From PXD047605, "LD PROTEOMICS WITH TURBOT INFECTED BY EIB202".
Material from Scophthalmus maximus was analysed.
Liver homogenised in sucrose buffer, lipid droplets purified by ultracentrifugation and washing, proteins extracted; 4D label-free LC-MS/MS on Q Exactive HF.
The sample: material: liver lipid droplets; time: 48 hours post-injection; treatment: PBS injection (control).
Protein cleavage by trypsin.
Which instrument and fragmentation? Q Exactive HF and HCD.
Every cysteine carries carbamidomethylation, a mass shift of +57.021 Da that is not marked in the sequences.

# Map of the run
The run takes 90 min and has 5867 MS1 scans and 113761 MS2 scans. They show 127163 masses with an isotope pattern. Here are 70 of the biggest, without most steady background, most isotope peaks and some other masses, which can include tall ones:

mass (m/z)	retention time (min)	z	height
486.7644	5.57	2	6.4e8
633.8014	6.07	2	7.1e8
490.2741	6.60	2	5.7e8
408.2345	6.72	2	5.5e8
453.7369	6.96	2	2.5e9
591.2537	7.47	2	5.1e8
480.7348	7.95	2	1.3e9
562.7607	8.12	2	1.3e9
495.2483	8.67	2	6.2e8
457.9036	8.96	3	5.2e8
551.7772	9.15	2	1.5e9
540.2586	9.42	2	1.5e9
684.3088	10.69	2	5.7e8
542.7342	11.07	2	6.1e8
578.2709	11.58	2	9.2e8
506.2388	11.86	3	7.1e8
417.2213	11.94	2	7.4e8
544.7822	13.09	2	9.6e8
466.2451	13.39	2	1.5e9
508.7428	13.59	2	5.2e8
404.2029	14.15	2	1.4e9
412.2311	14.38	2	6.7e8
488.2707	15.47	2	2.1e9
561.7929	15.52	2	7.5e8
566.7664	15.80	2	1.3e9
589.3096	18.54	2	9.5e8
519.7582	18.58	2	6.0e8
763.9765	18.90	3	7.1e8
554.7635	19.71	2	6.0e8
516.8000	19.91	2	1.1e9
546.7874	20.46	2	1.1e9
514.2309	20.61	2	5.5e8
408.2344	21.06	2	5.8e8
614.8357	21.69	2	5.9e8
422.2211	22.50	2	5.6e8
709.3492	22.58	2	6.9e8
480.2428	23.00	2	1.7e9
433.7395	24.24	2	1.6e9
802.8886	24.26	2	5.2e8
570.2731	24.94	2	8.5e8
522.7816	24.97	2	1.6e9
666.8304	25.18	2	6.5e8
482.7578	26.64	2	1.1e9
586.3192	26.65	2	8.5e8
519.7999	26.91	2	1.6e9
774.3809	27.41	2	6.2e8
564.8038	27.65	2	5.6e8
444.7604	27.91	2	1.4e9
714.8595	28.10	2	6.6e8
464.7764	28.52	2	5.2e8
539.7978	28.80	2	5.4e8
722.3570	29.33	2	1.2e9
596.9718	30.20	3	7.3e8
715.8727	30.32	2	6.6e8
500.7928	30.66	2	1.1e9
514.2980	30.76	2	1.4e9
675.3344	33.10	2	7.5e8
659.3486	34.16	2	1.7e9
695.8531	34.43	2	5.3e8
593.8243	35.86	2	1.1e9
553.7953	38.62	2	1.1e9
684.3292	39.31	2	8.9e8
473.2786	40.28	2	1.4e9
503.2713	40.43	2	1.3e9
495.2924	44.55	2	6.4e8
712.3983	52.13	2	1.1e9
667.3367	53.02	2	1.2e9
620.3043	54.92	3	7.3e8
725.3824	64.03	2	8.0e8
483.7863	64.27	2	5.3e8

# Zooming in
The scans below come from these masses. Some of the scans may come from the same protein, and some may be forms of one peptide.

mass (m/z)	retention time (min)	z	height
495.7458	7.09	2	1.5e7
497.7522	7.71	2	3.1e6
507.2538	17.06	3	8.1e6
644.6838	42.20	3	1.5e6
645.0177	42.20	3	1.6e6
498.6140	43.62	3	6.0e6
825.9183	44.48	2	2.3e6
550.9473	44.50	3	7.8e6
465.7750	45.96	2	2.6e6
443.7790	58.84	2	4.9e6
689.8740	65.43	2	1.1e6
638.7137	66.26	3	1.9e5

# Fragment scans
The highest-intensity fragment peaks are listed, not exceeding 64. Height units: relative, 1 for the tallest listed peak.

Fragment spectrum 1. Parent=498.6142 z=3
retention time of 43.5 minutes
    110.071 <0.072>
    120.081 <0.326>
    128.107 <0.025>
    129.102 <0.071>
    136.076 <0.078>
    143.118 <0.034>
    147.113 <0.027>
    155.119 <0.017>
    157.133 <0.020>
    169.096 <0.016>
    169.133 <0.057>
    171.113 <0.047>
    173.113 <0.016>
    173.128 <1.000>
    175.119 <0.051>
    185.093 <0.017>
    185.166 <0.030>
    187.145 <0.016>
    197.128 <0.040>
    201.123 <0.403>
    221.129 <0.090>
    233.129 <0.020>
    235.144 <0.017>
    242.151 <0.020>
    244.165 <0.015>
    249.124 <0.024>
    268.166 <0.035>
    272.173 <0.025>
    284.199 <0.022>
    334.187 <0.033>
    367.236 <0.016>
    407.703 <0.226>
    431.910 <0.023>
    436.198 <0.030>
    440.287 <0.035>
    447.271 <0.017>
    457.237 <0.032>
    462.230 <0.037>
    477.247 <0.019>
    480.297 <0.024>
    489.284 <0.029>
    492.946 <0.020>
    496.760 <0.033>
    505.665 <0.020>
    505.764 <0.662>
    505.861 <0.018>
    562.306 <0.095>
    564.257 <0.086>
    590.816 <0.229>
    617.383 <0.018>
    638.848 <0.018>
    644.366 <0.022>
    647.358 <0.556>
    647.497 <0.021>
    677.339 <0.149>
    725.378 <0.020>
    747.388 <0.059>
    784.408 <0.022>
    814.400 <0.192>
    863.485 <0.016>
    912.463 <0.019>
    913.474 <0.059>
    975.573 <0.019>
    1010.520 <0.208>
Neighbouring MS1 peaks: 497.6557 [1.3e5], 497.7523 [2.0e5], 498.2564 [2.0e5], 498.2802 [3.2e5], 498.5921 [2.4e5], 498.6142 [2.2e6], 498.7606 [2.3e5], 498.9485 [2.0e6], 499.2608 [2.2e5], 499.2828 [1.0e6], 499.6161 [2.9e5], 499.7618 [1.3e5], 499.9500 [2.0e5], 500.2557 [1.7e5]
Proposed peptides:
1. TVLGLPVHLQTCR [confident]
Ion assignments: 175.119: y1, 436.198: y3, 564.257: y4, 677.339: y5, 814.400: y6, 407.703: y6 2+, 913.474: y7, 457.237: y7 2+, 1010.520: y8, 505.764: y8 2+, 562.306: y9 2+, 590.816: y10 2+, 647.358: y11 2+, 431.910: y11 3+, 201.123: b2, 496.760: y8-H2O 2+, 638.848: y11-NH3 2+, 173.128: a2, 143.118: internal LG-CO, 169.133: internal PV-CO, 171.113: internal LG, 197.128: internal PV, 242.151: internal LQ, 268.166: internal GLP, 284.199: internal LGL, 334.187: internal PVH, 367.236: internal GLPV, 447.271: internal LPVH, 110.071: H immonium

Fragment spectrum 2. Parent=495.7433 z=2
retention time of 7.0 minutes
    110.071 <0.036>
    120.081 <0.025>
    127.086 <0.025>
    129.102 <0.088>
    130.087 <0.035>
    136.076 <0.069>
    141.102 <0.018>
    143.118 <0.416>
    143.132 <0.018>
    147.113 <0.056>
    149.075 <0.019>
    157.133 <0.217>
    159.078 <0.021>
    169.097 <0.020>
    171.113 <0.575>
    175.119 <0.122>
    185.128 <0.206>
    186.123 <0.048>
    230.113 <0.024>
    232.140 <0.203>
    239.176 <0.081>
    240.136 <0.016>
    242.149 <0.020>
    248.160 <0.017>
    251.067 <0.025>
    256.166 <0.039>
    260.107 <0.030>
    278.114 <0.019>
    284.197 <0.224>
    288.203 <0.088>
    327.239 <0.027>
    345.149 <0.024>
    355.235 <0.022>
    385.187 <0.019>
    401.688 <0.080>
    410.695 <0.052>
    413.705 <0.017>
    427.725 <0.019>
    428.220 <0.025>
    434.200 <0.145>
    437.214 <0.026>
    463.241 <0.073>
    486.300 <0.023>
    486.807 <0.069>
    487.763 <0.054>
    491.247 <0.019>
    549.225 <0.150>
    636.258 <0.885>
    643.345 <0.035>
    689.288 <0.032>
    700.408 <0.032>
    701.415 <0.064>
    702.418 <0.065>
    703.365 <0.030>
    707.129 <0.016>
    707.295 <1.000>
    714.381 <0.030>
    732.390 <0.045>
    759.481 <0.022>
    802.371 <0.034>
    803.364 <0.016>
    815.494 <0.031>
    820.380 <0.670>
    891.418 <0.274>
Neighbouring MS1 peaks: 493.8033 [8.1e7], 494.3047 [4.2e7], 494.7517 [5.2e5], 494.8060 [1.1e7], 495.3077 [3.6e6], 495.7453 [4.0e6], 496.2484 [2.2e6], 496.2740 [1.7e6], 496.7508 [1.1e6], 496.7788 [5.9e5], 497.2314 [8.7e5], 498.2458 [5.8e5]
Proposed peptides:
1. VALASDSDGR [probable]
Ion assignments: 175.119: y1, 232.140: y2, 434.200: y4, 549.225: y5, 636.258: y6, 707.295: y7, 820.380: y8, 410.695: y8 2+, 891.418: y9, 171.113: b2, 284.197: b3, 355.235: b4, 689.288: y7-H2O, 345.149: y7-H2O 2+, 802.371: y8-H2O, 401.688: y8-H2O 2+, 143.118: a2, 327.239: a4, 157.133: internal AL-CO, 159.078: internal AS, 185.128: internal AL, 256.166: internal ALA

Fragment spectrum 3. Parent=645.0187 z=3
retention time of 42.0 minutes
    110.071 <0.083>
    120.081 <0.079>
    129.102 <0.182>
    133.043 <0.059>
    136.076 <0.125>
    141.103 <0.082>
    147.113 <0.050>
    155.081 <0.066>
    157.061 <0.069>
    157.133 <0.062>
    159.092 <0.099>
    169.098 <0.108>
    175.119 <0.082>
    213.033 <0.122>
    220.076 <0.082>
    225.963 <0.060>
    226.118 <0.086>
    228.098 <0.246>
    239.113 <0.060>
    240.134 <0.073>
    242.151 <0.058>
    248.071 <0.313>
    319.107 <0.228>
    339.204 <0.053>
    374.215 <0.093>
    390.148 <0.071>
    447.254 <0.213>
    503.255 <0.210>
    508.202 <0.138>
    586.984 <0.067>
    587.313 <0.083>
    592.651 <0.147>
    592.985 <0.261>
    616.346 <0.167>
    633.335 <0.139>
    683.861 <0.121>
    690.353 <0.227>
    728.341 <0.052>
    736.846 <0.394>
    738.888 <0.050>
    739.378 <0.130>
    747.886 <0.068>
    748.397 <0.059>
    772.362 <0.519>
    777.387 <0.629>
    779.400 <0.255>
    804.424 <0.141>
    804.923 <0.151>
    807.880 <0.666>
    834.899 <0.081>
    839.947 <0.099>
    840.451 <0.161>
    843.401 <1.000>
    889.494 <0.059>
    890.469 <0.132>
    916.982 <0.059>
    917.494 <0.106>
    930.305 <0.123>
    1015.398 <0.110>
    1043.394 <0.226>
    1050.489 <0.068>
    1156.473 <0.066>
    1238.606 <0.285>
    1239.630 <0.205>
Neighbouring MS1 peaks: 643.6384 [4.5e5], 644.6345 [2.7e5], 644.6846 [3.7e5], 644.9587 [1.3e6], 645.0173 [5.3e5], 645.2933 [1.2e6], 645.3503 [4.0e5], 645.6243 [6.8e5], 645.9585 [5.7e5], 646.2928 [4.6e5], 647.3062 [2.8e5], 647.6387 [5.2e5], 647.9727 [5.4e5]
Proposed peptides:
1. VGPALQKPFSQYLEAQR with an M+1 precursor [confident]
Ion assignments: 175.119: y1, 374.215: y3, 503.255: y4, 616.346: y5, 779.400: y6, 1238.606: y10, 683.861: y11 2+, 747.886: y12 2+, 804.424: y13 2+, 839.947: y14 2+, 592.651: y15 3+, 916.982: y16 2+, 738.888: y12-H2O 2+, 739.378: y12-NH3 2+, 339.204: b7-NH3 2+, 129.102: a2, 226.118: internal GPA, 120.081: F immonium, 136.076: Y immonium, 592.985: y15 3+ isotope, 804.923: y13 2+ isotope, 840.451: y14 2+ isotope

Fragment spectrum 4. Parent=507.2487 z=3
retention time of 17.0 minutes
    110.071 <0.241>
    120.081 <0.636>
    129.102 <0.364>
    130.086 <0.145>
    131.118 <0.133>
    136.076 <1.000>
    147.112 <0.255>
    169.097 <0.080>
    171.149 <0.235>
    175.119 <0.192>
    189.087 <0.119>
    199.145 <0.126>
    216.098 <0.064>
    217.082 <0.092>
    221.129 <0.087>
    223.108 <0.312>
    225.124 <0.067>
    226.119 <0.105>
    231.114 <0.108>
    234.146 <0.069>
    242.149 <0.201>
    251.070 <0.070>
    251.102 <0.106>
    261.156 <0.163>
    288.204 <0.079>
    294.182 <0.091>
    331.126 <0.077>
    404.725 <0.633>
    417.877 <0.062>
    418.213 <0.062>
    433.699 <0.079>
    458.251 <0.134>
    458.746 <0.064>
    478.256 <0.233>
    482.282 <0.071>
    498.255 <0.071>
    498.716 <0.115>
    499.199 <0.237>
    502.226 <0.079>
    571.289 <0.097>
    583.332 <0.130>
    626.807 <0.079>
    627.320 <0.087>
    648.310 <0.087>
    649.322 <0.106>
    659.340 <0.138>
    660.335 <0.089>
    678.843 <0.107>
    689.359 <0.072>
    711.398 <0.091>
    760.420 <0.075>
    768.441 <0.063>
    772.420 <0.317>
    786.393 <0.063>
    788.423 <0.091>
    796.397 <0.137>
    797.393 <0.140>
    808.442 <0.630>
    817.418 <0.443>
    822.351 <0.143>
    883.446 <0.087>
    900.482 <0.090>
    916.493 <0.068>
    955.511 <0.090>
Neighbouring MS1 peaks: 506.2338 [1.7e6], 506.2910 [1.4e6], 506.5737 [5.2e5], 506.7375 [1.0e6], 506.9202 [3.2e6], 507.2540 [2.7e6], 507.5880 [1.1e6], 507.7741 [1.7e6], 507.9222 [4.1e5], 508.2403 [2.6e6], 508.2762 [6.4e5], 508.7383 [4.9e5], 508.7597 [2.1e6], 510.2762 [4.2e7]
Proposed peptides:
1. YSQDAFPQTHGLR [confident]
Ion assignments: 175.119: y1, 288.204: y2, 482.282: y4, 583.332: y5, 711.398: y6, 808.442: y7, 404.725: y7 2+, 955.511: y8, 478.256: y8 2+, 571.289: y10 2+, 678.843: y12 2+, 251.102: b2, 626.807: y11-NH3 2+, 223.108: a2, 216.098: internal SQ, 226.119: internal PQ, 331.126: internal SQD, 110.071: H immonium, 120.081: F immonium, 136.076: Y immonium

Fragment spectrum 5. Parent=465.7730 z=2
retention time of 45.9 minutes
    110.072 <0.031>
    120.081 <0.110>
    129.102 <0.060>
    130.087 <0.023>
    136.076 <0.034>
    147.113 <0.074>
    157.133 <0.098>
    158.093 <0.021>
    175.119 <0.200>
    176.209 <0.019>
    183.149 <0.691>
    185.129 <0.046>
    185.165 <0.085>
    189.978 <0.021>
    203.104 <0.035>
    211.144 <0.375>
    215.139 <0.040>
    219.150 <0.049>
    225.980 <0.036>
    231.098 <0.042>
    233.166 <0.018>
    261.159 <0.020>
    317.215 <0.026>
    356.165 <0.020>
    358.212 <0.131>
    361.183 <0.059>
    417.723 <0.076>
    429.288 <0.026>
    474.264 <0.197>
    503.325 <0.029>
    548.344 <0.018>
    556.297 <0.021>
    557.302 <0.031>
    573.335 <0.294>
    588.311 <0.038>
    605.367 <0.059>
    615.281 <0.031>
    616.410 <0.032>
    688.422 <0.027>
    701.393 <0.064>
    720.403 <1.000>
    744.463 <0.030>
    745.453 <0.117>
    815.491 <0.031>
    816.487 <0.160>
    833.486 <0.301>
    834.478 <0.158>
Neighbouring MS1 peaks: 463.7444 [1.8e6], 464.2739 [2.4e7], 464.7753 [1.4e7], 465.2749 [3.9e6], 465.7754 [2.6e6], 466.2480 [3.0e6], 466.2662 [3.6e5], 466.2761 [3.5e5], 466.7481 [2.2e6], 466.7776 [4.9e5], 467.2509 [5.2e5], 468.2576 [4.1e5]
Proposed peptides:
1. PLFVLADR [confident]
Ion assignments: 175.119: y1, 361.183: y3, 474.264: y4, 573.335: y5, 720.403: y6, 833.486: y7, 211.144: b2, 358.212: b3, 158.093: y1-NH3, 183.149: a2, 157.133: internal LA-CO, 185.129: internal LA, 233.166: internal LF-CO, 261.159: internal LF, 120.081: F immonium

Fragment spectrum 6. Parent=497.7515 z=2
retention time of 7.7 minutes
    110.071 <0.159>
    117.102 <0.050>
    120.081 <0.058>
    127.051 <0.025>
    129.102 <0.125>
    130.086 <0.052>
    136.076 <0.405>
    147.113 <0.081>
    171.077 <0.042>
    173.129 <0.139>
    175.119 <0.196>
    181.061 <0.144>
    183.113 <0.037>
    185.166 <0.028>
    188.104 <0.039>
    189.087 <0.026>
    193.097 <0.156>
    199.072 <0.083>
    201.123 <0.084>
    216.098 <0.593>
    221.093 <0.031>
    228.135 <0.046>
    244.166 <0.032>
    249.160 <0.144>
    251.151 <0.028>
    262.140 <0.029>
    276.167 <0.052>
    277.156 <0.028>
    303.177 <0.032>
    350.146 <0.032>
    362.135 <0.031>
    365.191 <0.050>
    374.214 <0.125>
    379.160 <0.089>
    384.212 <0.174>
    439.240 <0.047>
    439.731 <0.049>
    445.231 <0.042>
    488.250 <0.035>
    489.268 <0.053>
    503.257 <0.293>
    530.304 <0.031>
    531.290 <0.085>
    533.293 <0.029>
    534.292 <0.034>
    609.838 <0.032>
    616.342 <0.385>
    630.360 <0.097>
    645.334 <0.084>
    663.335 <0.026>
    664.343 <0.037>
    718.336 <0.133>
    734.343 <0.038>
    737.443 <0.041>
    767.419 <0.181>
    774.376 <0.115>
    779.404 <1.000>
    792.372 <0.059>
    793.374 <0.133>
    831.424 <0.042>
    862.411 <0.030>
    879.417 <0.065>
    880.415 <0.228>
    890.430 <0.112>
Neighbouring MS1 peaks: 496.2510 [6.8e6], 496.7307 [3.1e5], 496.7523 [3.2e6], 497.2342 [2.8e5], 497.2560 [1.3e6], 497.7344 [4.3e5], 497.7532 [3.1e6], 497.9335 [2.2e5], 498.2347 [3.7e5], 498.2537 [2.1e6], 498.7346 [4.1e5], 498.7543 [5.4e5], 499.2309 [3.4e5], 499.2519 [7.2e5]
Proposed peptides:
1. SQYLEAQR [confident]
Ion assignments: 175.119: y1, 303.177: y2, 374.214: y3, 503.257: y4, 616.342: y5, 779.404: y6, 216.098: b2, 379.160: b3, 890.430: y7-NH3, 445.231: y7-H2O 2+, 199.072: b2-NH3, 362.135: b3-NH3, 188.104: a2, 249.160: internal YL-CO, 277.156: internal YL, 136.076: Y immonium

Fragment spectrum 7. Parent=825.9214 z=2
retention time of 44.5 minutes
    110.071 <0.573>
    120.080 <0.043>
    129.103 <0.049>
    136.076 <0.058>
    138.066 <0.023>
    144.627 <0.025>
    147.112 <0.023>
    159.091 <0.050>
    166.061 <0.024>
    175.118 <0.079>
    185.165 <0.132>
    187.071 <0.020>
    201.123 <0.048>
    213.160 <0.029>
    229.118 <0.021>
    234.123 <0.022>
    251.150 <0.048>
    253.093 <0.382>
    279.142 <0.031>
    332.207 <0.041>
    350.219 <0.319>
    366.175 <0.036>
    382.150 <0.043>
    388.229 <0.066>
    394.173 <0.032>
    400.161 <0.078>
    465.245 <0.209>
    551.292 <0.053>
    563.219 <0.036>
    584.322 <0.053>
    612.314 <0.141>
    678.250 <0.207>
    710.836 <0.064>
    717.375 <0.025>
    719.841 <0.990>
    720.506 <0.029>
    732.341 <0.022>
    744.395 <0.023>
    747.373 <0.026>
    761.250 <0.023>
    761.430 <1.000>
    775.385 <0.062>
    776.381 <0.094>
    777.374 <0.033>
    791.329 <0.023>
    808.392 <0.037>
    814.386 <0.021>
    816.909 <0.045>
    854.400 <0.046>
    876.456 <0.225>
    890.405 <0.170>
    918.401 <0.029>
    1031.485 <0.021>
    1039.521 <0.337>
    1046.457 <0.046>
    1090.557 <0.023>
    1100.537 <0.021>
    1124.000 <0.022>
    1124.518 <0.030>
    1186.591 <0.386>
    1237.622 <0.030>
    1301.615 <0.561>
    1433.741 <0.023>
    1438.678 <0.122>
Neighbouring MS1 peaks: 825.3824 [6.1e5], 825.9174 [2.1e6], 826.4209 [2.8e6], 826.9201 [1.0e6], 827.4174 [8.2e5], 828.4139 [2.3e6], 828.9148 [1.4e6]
Proposed peptides:
1. VIHDFYDPLYGGVR [confident]
Ion assignments: 175.118: y1, 388.229: y4, 551.292: y5, 761.430: y7, 876.456: y8, 1039.521: y9, 1186.591: y10, 1301.615: y11, 1438.678: y12, 719.841: y12 2+, 776.381: y13 2+, 213.160: b2, 350.219: b3, 465.245: b4, 612.314: b5, 890.405: b7, 1100.537: b9, 710.836: y12-H2O 2+, 332.207: b3-H2O, 185.165: a2, 584.322: a5, 816.909: precursor-H2O 2+, 251.150: internal IH, 253.093: internal HD, 366.175: internal IHD, 400.161: internal HDF, 110.071: H immonium, 120.080: F immonium, 136.076: Y immonium

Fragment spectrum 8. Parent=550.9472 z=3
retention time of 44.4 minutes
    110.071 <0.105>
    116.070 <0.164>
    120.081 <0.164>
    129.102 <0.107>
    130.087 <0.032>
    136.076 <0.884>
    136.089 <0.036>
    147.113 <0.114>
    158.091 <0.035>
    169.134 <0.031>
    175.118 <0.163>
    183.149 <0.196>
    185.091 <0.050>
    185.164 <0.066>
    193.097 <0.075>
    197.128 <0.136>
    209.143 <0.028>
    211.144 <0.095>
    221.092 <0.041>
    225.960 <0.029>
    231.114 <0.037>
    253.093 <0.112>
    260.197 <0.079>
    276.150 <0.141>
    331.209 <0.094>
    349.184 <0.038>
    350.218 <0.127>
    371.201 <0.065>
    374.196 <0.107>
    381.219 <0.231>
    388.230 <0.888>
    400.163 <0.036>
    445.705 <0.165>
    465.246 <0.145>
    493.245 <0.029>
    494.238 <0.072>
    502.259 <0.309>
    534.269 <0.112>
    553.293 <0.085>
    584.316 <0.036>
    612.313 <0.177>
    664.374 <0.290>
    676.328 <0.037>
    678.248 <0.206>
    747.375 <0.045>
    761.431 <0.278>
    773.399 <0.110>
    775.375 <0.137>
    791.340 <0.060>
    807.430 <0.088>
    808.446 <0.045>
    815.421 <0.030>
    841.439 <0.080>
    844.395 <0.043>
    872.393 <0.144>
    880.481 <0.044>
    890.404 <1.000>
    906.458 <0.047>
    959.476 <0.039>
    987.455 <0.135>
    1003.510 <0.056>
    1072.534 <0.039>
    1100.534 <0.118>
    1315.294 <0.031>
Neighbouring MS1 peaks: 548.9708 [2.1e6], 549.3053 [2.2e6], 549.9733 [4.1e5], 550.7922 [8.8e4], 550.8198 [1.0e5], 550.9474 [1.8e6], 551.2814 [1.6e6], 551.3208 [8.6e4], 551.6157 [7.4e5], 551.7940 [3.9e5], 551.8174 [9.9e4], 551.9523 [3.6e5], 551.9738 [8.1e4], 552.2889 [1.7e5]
Same neutral mass as scan 7, in a different charge state and at about the same time. Recurring here: scan 7's b3, b4, b5, b7, b9, y1, y4 and y7.
Proposed peptides:
1. VIHDFYDPLYGGVR [confident]
Ion assignments: 175.118: y1, 331.209: y3, 388.230: y4, 276.150: y5 2+, 664.374: y6, 761.431: y7, 381.219: y7 2+, 350.218: b3, 465.246: b4, 612.313: b5, 775.375: b6, 890.404: b7, 445.705: b7 2+, 987.455: b8, 1100.534: b9, 158.091: y1-NH3, 371.201: y4-NH3, 534.269: y5-NH3, 872.393: b7-H2O, 185.164: a2, 584.316: a5, 183.149: internal PL-CO, 193.097: internal YG-CO, 211.144: internal PL, 221.092: internal YG, 253.093: internal HD, 400.163: internal HDF, 110.071: H immonium, 120.081: F immonium, 136.076: Y immonium

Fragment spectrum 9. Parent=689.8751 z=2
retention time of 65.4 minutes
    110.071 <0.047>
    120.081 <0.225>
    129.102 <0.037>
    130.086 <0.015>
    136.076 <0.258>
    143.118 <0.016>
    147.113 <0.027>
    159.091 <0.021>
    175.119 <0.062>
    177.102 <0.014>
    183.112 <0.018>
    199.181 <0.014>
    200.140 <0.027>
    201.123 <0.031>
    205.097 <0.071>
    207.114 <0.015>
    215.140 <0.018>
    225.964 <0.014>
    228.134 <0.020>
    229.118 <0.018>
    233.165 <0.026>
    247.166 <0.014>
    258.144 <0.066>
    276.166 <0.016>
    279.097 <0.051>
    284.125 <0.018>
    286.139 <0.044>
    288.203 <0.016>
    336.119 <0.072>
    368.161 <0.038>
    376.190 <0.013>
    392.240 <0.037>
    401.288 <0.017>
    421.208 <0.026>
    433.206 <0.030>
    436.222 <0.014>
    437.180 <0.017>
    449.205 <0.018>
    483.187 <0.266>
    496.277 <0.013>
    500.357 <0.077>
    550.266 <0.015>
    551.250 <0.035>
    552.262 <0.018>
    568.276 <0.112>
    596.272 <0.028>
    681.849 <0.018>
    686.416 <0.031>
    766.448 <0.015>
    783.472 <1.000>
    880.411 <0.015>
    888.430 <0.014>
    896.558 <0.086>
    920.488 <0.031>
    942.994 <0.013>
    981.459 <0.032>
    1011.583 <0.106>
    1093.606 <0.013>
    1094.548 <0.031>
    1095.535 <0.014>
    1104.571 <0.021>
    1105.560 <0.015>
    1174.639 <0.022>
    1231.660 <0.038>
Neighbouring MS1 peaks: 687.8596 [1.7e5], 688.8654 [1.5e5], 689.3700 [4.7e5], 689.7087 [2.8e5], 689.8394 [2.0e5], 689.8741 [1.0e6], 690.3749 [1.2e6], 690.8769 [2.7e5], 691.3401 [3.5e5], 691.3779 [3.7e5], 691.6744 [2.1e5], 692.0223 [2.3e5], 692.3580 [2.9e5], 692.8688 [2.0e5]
Proposed peptides:
1. FGYDIPADVLIR [confident]
Ion assignments: 175.119: y1, 288.203: y2, 401.288: y3, 500.357: y4, 686.416: y6, 783.472: y7, 392.240: y7 2+, 896.558: y8, 1011.583: y9, 1174.639: y10, 1231.660: y11, 205.097: b2, 368.161: b3, 483.187: b4, 596.272: b5, 766.448: y7-NH3, 177.102: a2, 568.276: a5, 201.123: internal DI-CO, 229.118: internal DI, 279.097: internal YD, 284.125: internal PAD, 286.139: internal ADV, 336.119: internal GYD, 449.205: internal GYDI, 496.277: internal PADVL, 120.081: F immonium, 136.076: Y immonium

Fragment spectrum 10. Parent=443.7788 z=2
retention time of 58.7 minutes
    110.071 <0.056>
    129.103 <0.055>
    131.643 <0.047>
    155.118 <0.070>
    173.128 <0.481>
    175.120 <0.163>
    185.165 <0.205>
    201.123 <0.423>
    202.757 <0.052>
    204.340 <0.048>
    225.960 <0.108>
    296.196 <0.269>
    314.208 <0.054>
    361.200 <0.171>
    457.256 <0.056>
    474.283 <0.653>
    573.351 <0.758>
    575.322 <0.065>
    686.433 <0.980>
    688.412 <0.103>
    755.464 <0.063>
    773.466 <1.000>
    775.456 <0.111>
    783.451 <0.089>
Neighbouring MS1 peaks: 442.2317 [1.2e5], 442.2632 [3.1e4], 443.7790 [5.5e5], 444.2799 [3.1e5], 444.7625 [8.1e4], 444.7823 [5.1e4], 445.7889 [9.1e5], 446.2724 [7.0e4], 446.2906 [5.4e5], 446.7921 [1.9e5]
Proposed peptides:
1. LSLVLWR [confident]
Ion assignments: 175.120: y1, 361.200: y2, 474.283: y3, 573.351: y4, 686.433: y5, 773.466: y6, 201.123: b2, 314.208: b3, 457.256: y3-NH3, 755.464: y6-H2O, 296.196: b3-H2O, 173.128: a2

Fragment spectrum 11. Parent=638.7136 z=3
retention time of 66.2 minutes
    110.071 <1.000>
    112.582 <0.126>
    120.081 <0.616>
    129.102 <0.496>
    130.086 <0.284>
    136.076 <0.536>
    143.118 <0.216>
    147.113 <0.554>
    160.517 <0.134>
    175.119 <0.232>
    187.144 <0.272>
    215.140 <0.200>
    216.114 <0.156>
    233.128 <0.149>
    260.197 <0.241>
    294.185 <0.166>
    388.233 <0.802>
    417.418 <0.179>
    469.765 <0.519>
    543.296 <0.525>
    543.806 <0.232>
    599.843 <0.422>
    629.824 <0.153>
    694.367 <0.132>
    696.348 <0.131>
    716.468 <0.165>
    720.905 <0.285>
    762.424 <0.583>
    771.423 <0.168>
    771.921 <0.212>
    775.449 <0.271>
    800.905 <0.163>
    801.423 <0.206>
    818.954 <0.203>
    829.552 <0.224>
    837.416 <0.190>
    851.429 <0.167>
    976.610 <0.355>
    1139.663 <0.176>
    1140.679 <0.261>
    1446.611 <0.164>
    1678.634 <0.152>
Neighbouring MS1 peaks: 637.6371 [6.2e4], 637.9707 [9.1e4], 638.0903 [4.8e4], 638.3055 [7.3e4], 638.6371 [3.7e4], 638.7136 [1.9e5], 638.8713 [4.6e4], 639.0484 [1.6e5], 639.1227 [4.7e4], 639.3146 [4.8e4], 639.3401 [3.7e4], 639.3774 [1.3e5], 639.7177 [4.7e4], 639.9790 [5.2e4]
Proposed peptides:
1. RPVTALHYFLLETLIK [confident]
Ion assignments: 147.113: y1, 260.197: y2, 187.144: y3 2+, 829.552: y7, 976.610: y8, 1139.663: y9, 775.449: b7, 388.233: b7 2+, 469.765: b8 2+, 543.296: b9 2+, 599.843: b10 2+, 720.905: b12 2+, 771.423: b13 2+, 129.102: y1-H2O, 130.086: y1-NH3, 762.424: b13-H2O 2+, 818.954: b14-H2O 2+, 215.140: internal TL, 110.071: H immonium, 120.081: F immonium, 136.076: Y immonium, 771.921: b13 2+ isotope

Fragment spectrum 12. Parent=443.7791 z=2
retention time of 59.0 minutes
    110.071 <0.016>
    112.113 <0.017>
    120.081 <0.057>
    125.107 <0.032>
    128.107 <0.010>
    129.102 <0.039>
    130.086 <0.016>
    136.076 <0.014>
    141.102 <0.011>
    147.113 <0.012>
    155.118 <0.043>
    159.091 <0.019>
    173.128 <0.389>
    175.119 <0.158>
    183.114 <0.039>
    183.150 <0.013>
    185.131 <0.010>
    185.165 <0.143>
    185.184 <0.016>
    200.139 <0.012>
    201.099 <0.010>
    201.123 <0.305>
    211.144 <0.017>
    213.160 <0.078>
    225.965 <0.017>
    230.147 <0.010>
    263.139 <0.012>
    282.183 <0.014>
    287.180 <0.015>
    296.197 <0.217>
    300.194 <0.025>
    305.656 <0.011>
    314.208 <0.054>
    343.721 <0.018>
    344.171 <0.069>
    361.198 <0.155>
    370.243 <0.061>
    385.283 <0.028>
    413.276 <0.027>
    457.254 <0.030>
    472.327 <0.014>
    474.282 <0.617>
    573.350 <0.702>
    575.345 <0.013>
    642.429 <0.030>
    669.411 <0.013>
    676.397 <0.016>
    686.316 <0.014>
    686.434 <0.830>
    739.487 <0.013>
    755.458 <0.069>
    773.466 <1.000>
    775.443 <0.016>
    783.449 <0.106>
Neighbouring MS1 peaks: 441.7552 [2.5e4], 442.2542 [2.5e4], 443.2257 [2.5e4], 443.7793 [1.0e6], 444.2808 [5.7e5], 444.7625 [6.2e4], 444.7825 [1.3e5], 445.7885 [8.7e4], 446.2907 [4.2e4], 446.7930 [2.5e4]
The same precursor as scan 10 and at about the same time. The peaks in common include that scan's b2, b3, y1, y2, y3, y4, y5 and y6.
Proposed peptides:
1. LSLVLWR [confident]
Ion assignments: 175.119: y1, 361.198: y2, 474.282: y3, 573.350: y4, 287.180: y4 2+, 686.434: y5, 343.721: y5 2+, 773.466: y6, 201.123: b2, 314.208: b3, 413.276: b4, 344.171: y2-NH3, 457.254: y3-NH3, 669.411: y5-NH3, 755.458: y6-H2O, 183.114: b2-H2O, 296.197: b3-H2O, 173.128: a2, 385.283: a4, 185.165: internal LV-CO, 213.160: internal LV, 282.183: internal SLV-H2O, 300.194: internal SLV, 159.091: W immonium

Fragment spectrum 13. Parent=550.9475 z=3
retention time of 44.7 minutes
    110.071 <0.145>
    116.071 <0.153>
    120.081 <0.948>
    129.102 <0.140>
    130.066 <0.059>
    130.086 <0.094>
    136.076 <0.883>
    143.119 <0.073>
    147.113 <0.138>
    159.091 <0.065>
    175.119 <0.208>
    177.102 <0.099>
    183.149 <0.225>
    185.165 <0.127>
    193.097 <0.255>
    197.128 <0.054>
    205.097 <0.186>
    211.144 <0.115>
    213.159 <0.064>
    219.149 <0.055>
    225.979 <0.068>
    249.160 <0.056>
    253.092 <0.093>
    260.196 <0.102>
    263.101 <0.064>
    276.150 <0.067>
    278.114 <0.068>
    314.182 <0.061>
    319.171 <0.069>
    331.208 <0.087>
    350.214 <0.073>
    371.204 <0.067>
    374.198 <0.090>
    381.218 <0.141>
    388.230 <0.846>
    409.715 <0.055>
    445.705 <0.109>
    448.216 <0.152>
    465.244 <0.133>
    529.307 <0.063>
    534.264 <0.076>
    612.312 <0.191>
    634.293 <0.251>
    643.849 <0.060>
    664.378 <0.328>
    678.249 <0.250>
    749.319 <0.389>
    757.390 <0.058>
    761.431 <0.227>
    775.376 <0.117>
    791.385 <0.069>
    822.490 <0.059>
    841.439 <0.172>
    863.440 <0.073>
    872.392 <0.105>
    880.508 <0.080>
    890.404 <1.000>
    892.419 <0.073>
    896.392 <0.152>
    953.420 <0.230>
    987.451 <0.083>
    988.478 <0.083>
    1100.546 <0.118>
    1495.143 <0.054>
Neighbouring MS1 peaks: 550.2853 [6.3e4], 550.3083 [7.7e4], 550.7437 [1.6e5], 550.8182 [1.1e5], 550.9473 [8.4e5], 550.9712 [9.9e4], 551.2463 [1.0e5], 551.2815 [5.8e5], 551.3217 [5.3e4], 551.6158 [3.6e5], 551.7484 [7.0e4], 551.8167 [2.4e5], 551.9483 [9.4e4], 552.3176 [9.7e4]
The same precursor as scan 8 and at about the same time. Recurring here: scan 8's b9, y1, y3, y4, y5 2+, y6, y7 and y7 2+.
Proposed peptides:
1. VIHDFYDPLYGGVR [confident]
Ion assignments: 175.119: y1, 331.208: y3, 388.230: y4, 276.150: y5 2+, 664.378: y6, 761.431: y7, 381.218: y7 2+, 213.159: b2, 350.214: b3, 465.244: b4, 612.312: b5, 775.376: b6, 890.404: b7, 445.705: b7 2+, 987.451: b8, 1100.546: b9, 314.182: y3-NH3, 371.204: y4-NH3, 534.264: y5-NH3, 872.392: b7-H2O, 185.165: a2, 183.149: internal PL-CO, 211.144: internal PL, 253.092: internal HD, 263.101: internal DF, 278.114: internal YGG, 110.071: H immonium, 120.081: F immonium, 136.076: Y immonium
Likely also present: FGFDWESGR (2+, m/z 550.75): 205.097: b2, 319.171: y3, 448.216: y4, 634.293: y5, 749.319: y6, 896.392: y7

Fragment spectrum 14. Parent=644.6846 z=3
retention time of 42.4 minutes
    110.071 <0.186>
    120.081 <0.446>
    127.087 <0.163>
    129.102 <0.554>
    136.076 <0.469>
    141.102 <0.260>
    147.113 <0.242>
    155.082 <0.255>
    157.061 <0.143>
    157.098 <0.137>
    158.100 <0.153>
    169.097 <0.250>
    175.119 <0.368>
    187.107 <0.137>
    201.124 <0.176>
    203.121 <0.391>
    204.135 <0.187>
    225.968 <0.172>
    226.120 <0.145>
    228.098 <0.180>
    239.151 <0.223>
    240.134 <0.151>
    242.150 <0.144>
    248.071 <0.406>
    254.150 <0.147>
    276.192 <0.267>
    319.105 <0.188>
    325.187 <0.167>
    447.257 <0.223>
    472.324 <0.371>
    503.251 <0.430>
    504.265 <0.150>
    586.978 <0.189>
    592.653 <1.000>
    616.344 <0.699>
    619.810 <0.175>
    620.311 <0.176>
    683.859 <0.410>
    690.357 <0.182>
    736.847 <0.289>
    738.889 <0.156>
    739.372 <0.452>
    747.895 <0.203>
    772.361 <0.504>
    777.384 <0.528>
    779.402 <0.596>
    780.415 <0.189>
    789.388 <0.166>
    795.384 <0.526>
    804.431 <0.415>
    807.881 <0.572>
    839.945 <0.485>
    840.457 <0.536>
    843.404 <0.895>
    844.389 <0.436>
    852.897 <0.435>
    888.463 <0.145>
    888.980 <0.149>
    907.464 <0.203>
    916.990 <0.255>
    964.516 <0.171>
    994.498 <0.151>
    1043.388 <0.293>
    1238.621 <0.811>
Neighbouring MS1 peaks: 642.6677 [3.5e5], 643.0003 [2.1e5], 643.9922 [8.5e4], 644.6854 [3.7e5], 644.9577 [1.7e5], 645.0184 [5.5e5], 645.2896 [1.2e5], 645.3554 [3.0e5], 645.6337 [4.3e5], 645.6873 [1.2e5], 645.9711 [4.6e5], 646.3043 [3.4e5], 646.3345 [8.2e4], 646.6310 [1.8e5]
Against scan 6, the neutral mass is about 937.54 Da heavier. The peaks in common include that scan's y1, y4, y5 and y6.
Proposed peptides:
1. VGPALQKPFSQYLEAQR [confident]
Ion assignments: 175.119: y1, 503.251: y4, 616.344: y5, 779.402: y6, 907.464: y7, 994.498: y8, 1238.621: y10, 619.810: y10 2+, 683.859: y11 2+, 747.895: y12 2+, 804.431: y13 2+, 839.945: y14 2+, 888.463: y15 2+, 592.653: y15 3+, 916.990: y16 2+, 157.098: b2, 254.150: b3, 325.187: b4, 738.889: y12-H2O 2+, 739.372: y12-NH3 2+, 129.102: a2, 226.120: internal GPA, 120.081: F immonium, 136.076: Y immonium, 620.311: y10 2+ isotope

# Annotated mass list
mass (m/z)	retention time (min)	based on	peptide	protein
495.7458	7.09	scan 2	VALASDSDGR	Claudin (A0A2U9B6L1)
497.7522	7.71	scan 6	SQYLEAQR	vmp1
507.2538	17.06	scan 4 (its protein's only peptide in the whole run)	YSQDAFPQTHGLR	Nucleolar protein 11 (A0A6A4T2Z0) (rests on one peptide)
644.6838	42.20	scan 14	VGPALQKPFSQYLEAQR	vmp1
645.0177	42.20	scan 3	VGPALQKPFSQYLEAQR with an M+1 precursor	vmp1
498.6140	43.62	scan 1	TVLGLPVHLQTCR	Claudin (A0A2U9B6L1)
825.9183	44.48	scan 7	VIHDFYDPLYGGVR	Claudin (A0A2U9B6L1)
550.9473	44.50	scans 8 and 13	VIHDFYDPLYGGVR	Claudin (A0A2U9B6L1)
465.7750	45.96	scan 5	PLFVLADR	Putative sec1 family domain-containing protein 1 (A0A2U9CH22)
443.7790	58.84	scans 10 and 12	LSLVLWR	vmp1
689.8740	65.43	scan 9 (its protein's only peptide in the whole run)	FGYDIPADVLIR	Proteasome subunit alpha type (A0A2U9B6A6) (rests on one peptide)
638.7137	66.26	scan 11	RPVTALHYFLLETLIK	vmp1

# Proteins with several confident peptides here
- Scans 1, 2, 7, 8 and 13: 3 peptides of Claudin (SMAX5B_017202, A0A2U9B6L1). These scans cover residues 67-79, 142-155 and 211-220 of its 224 residues.
- Scans 3, 6, 10, 11, 12 and 14: 4 peptides of Vacuole membrane protein 1 (vmp1, A0A2U9B6C0). These scans cover residues 43-65 and 331-347 of its 406 residues.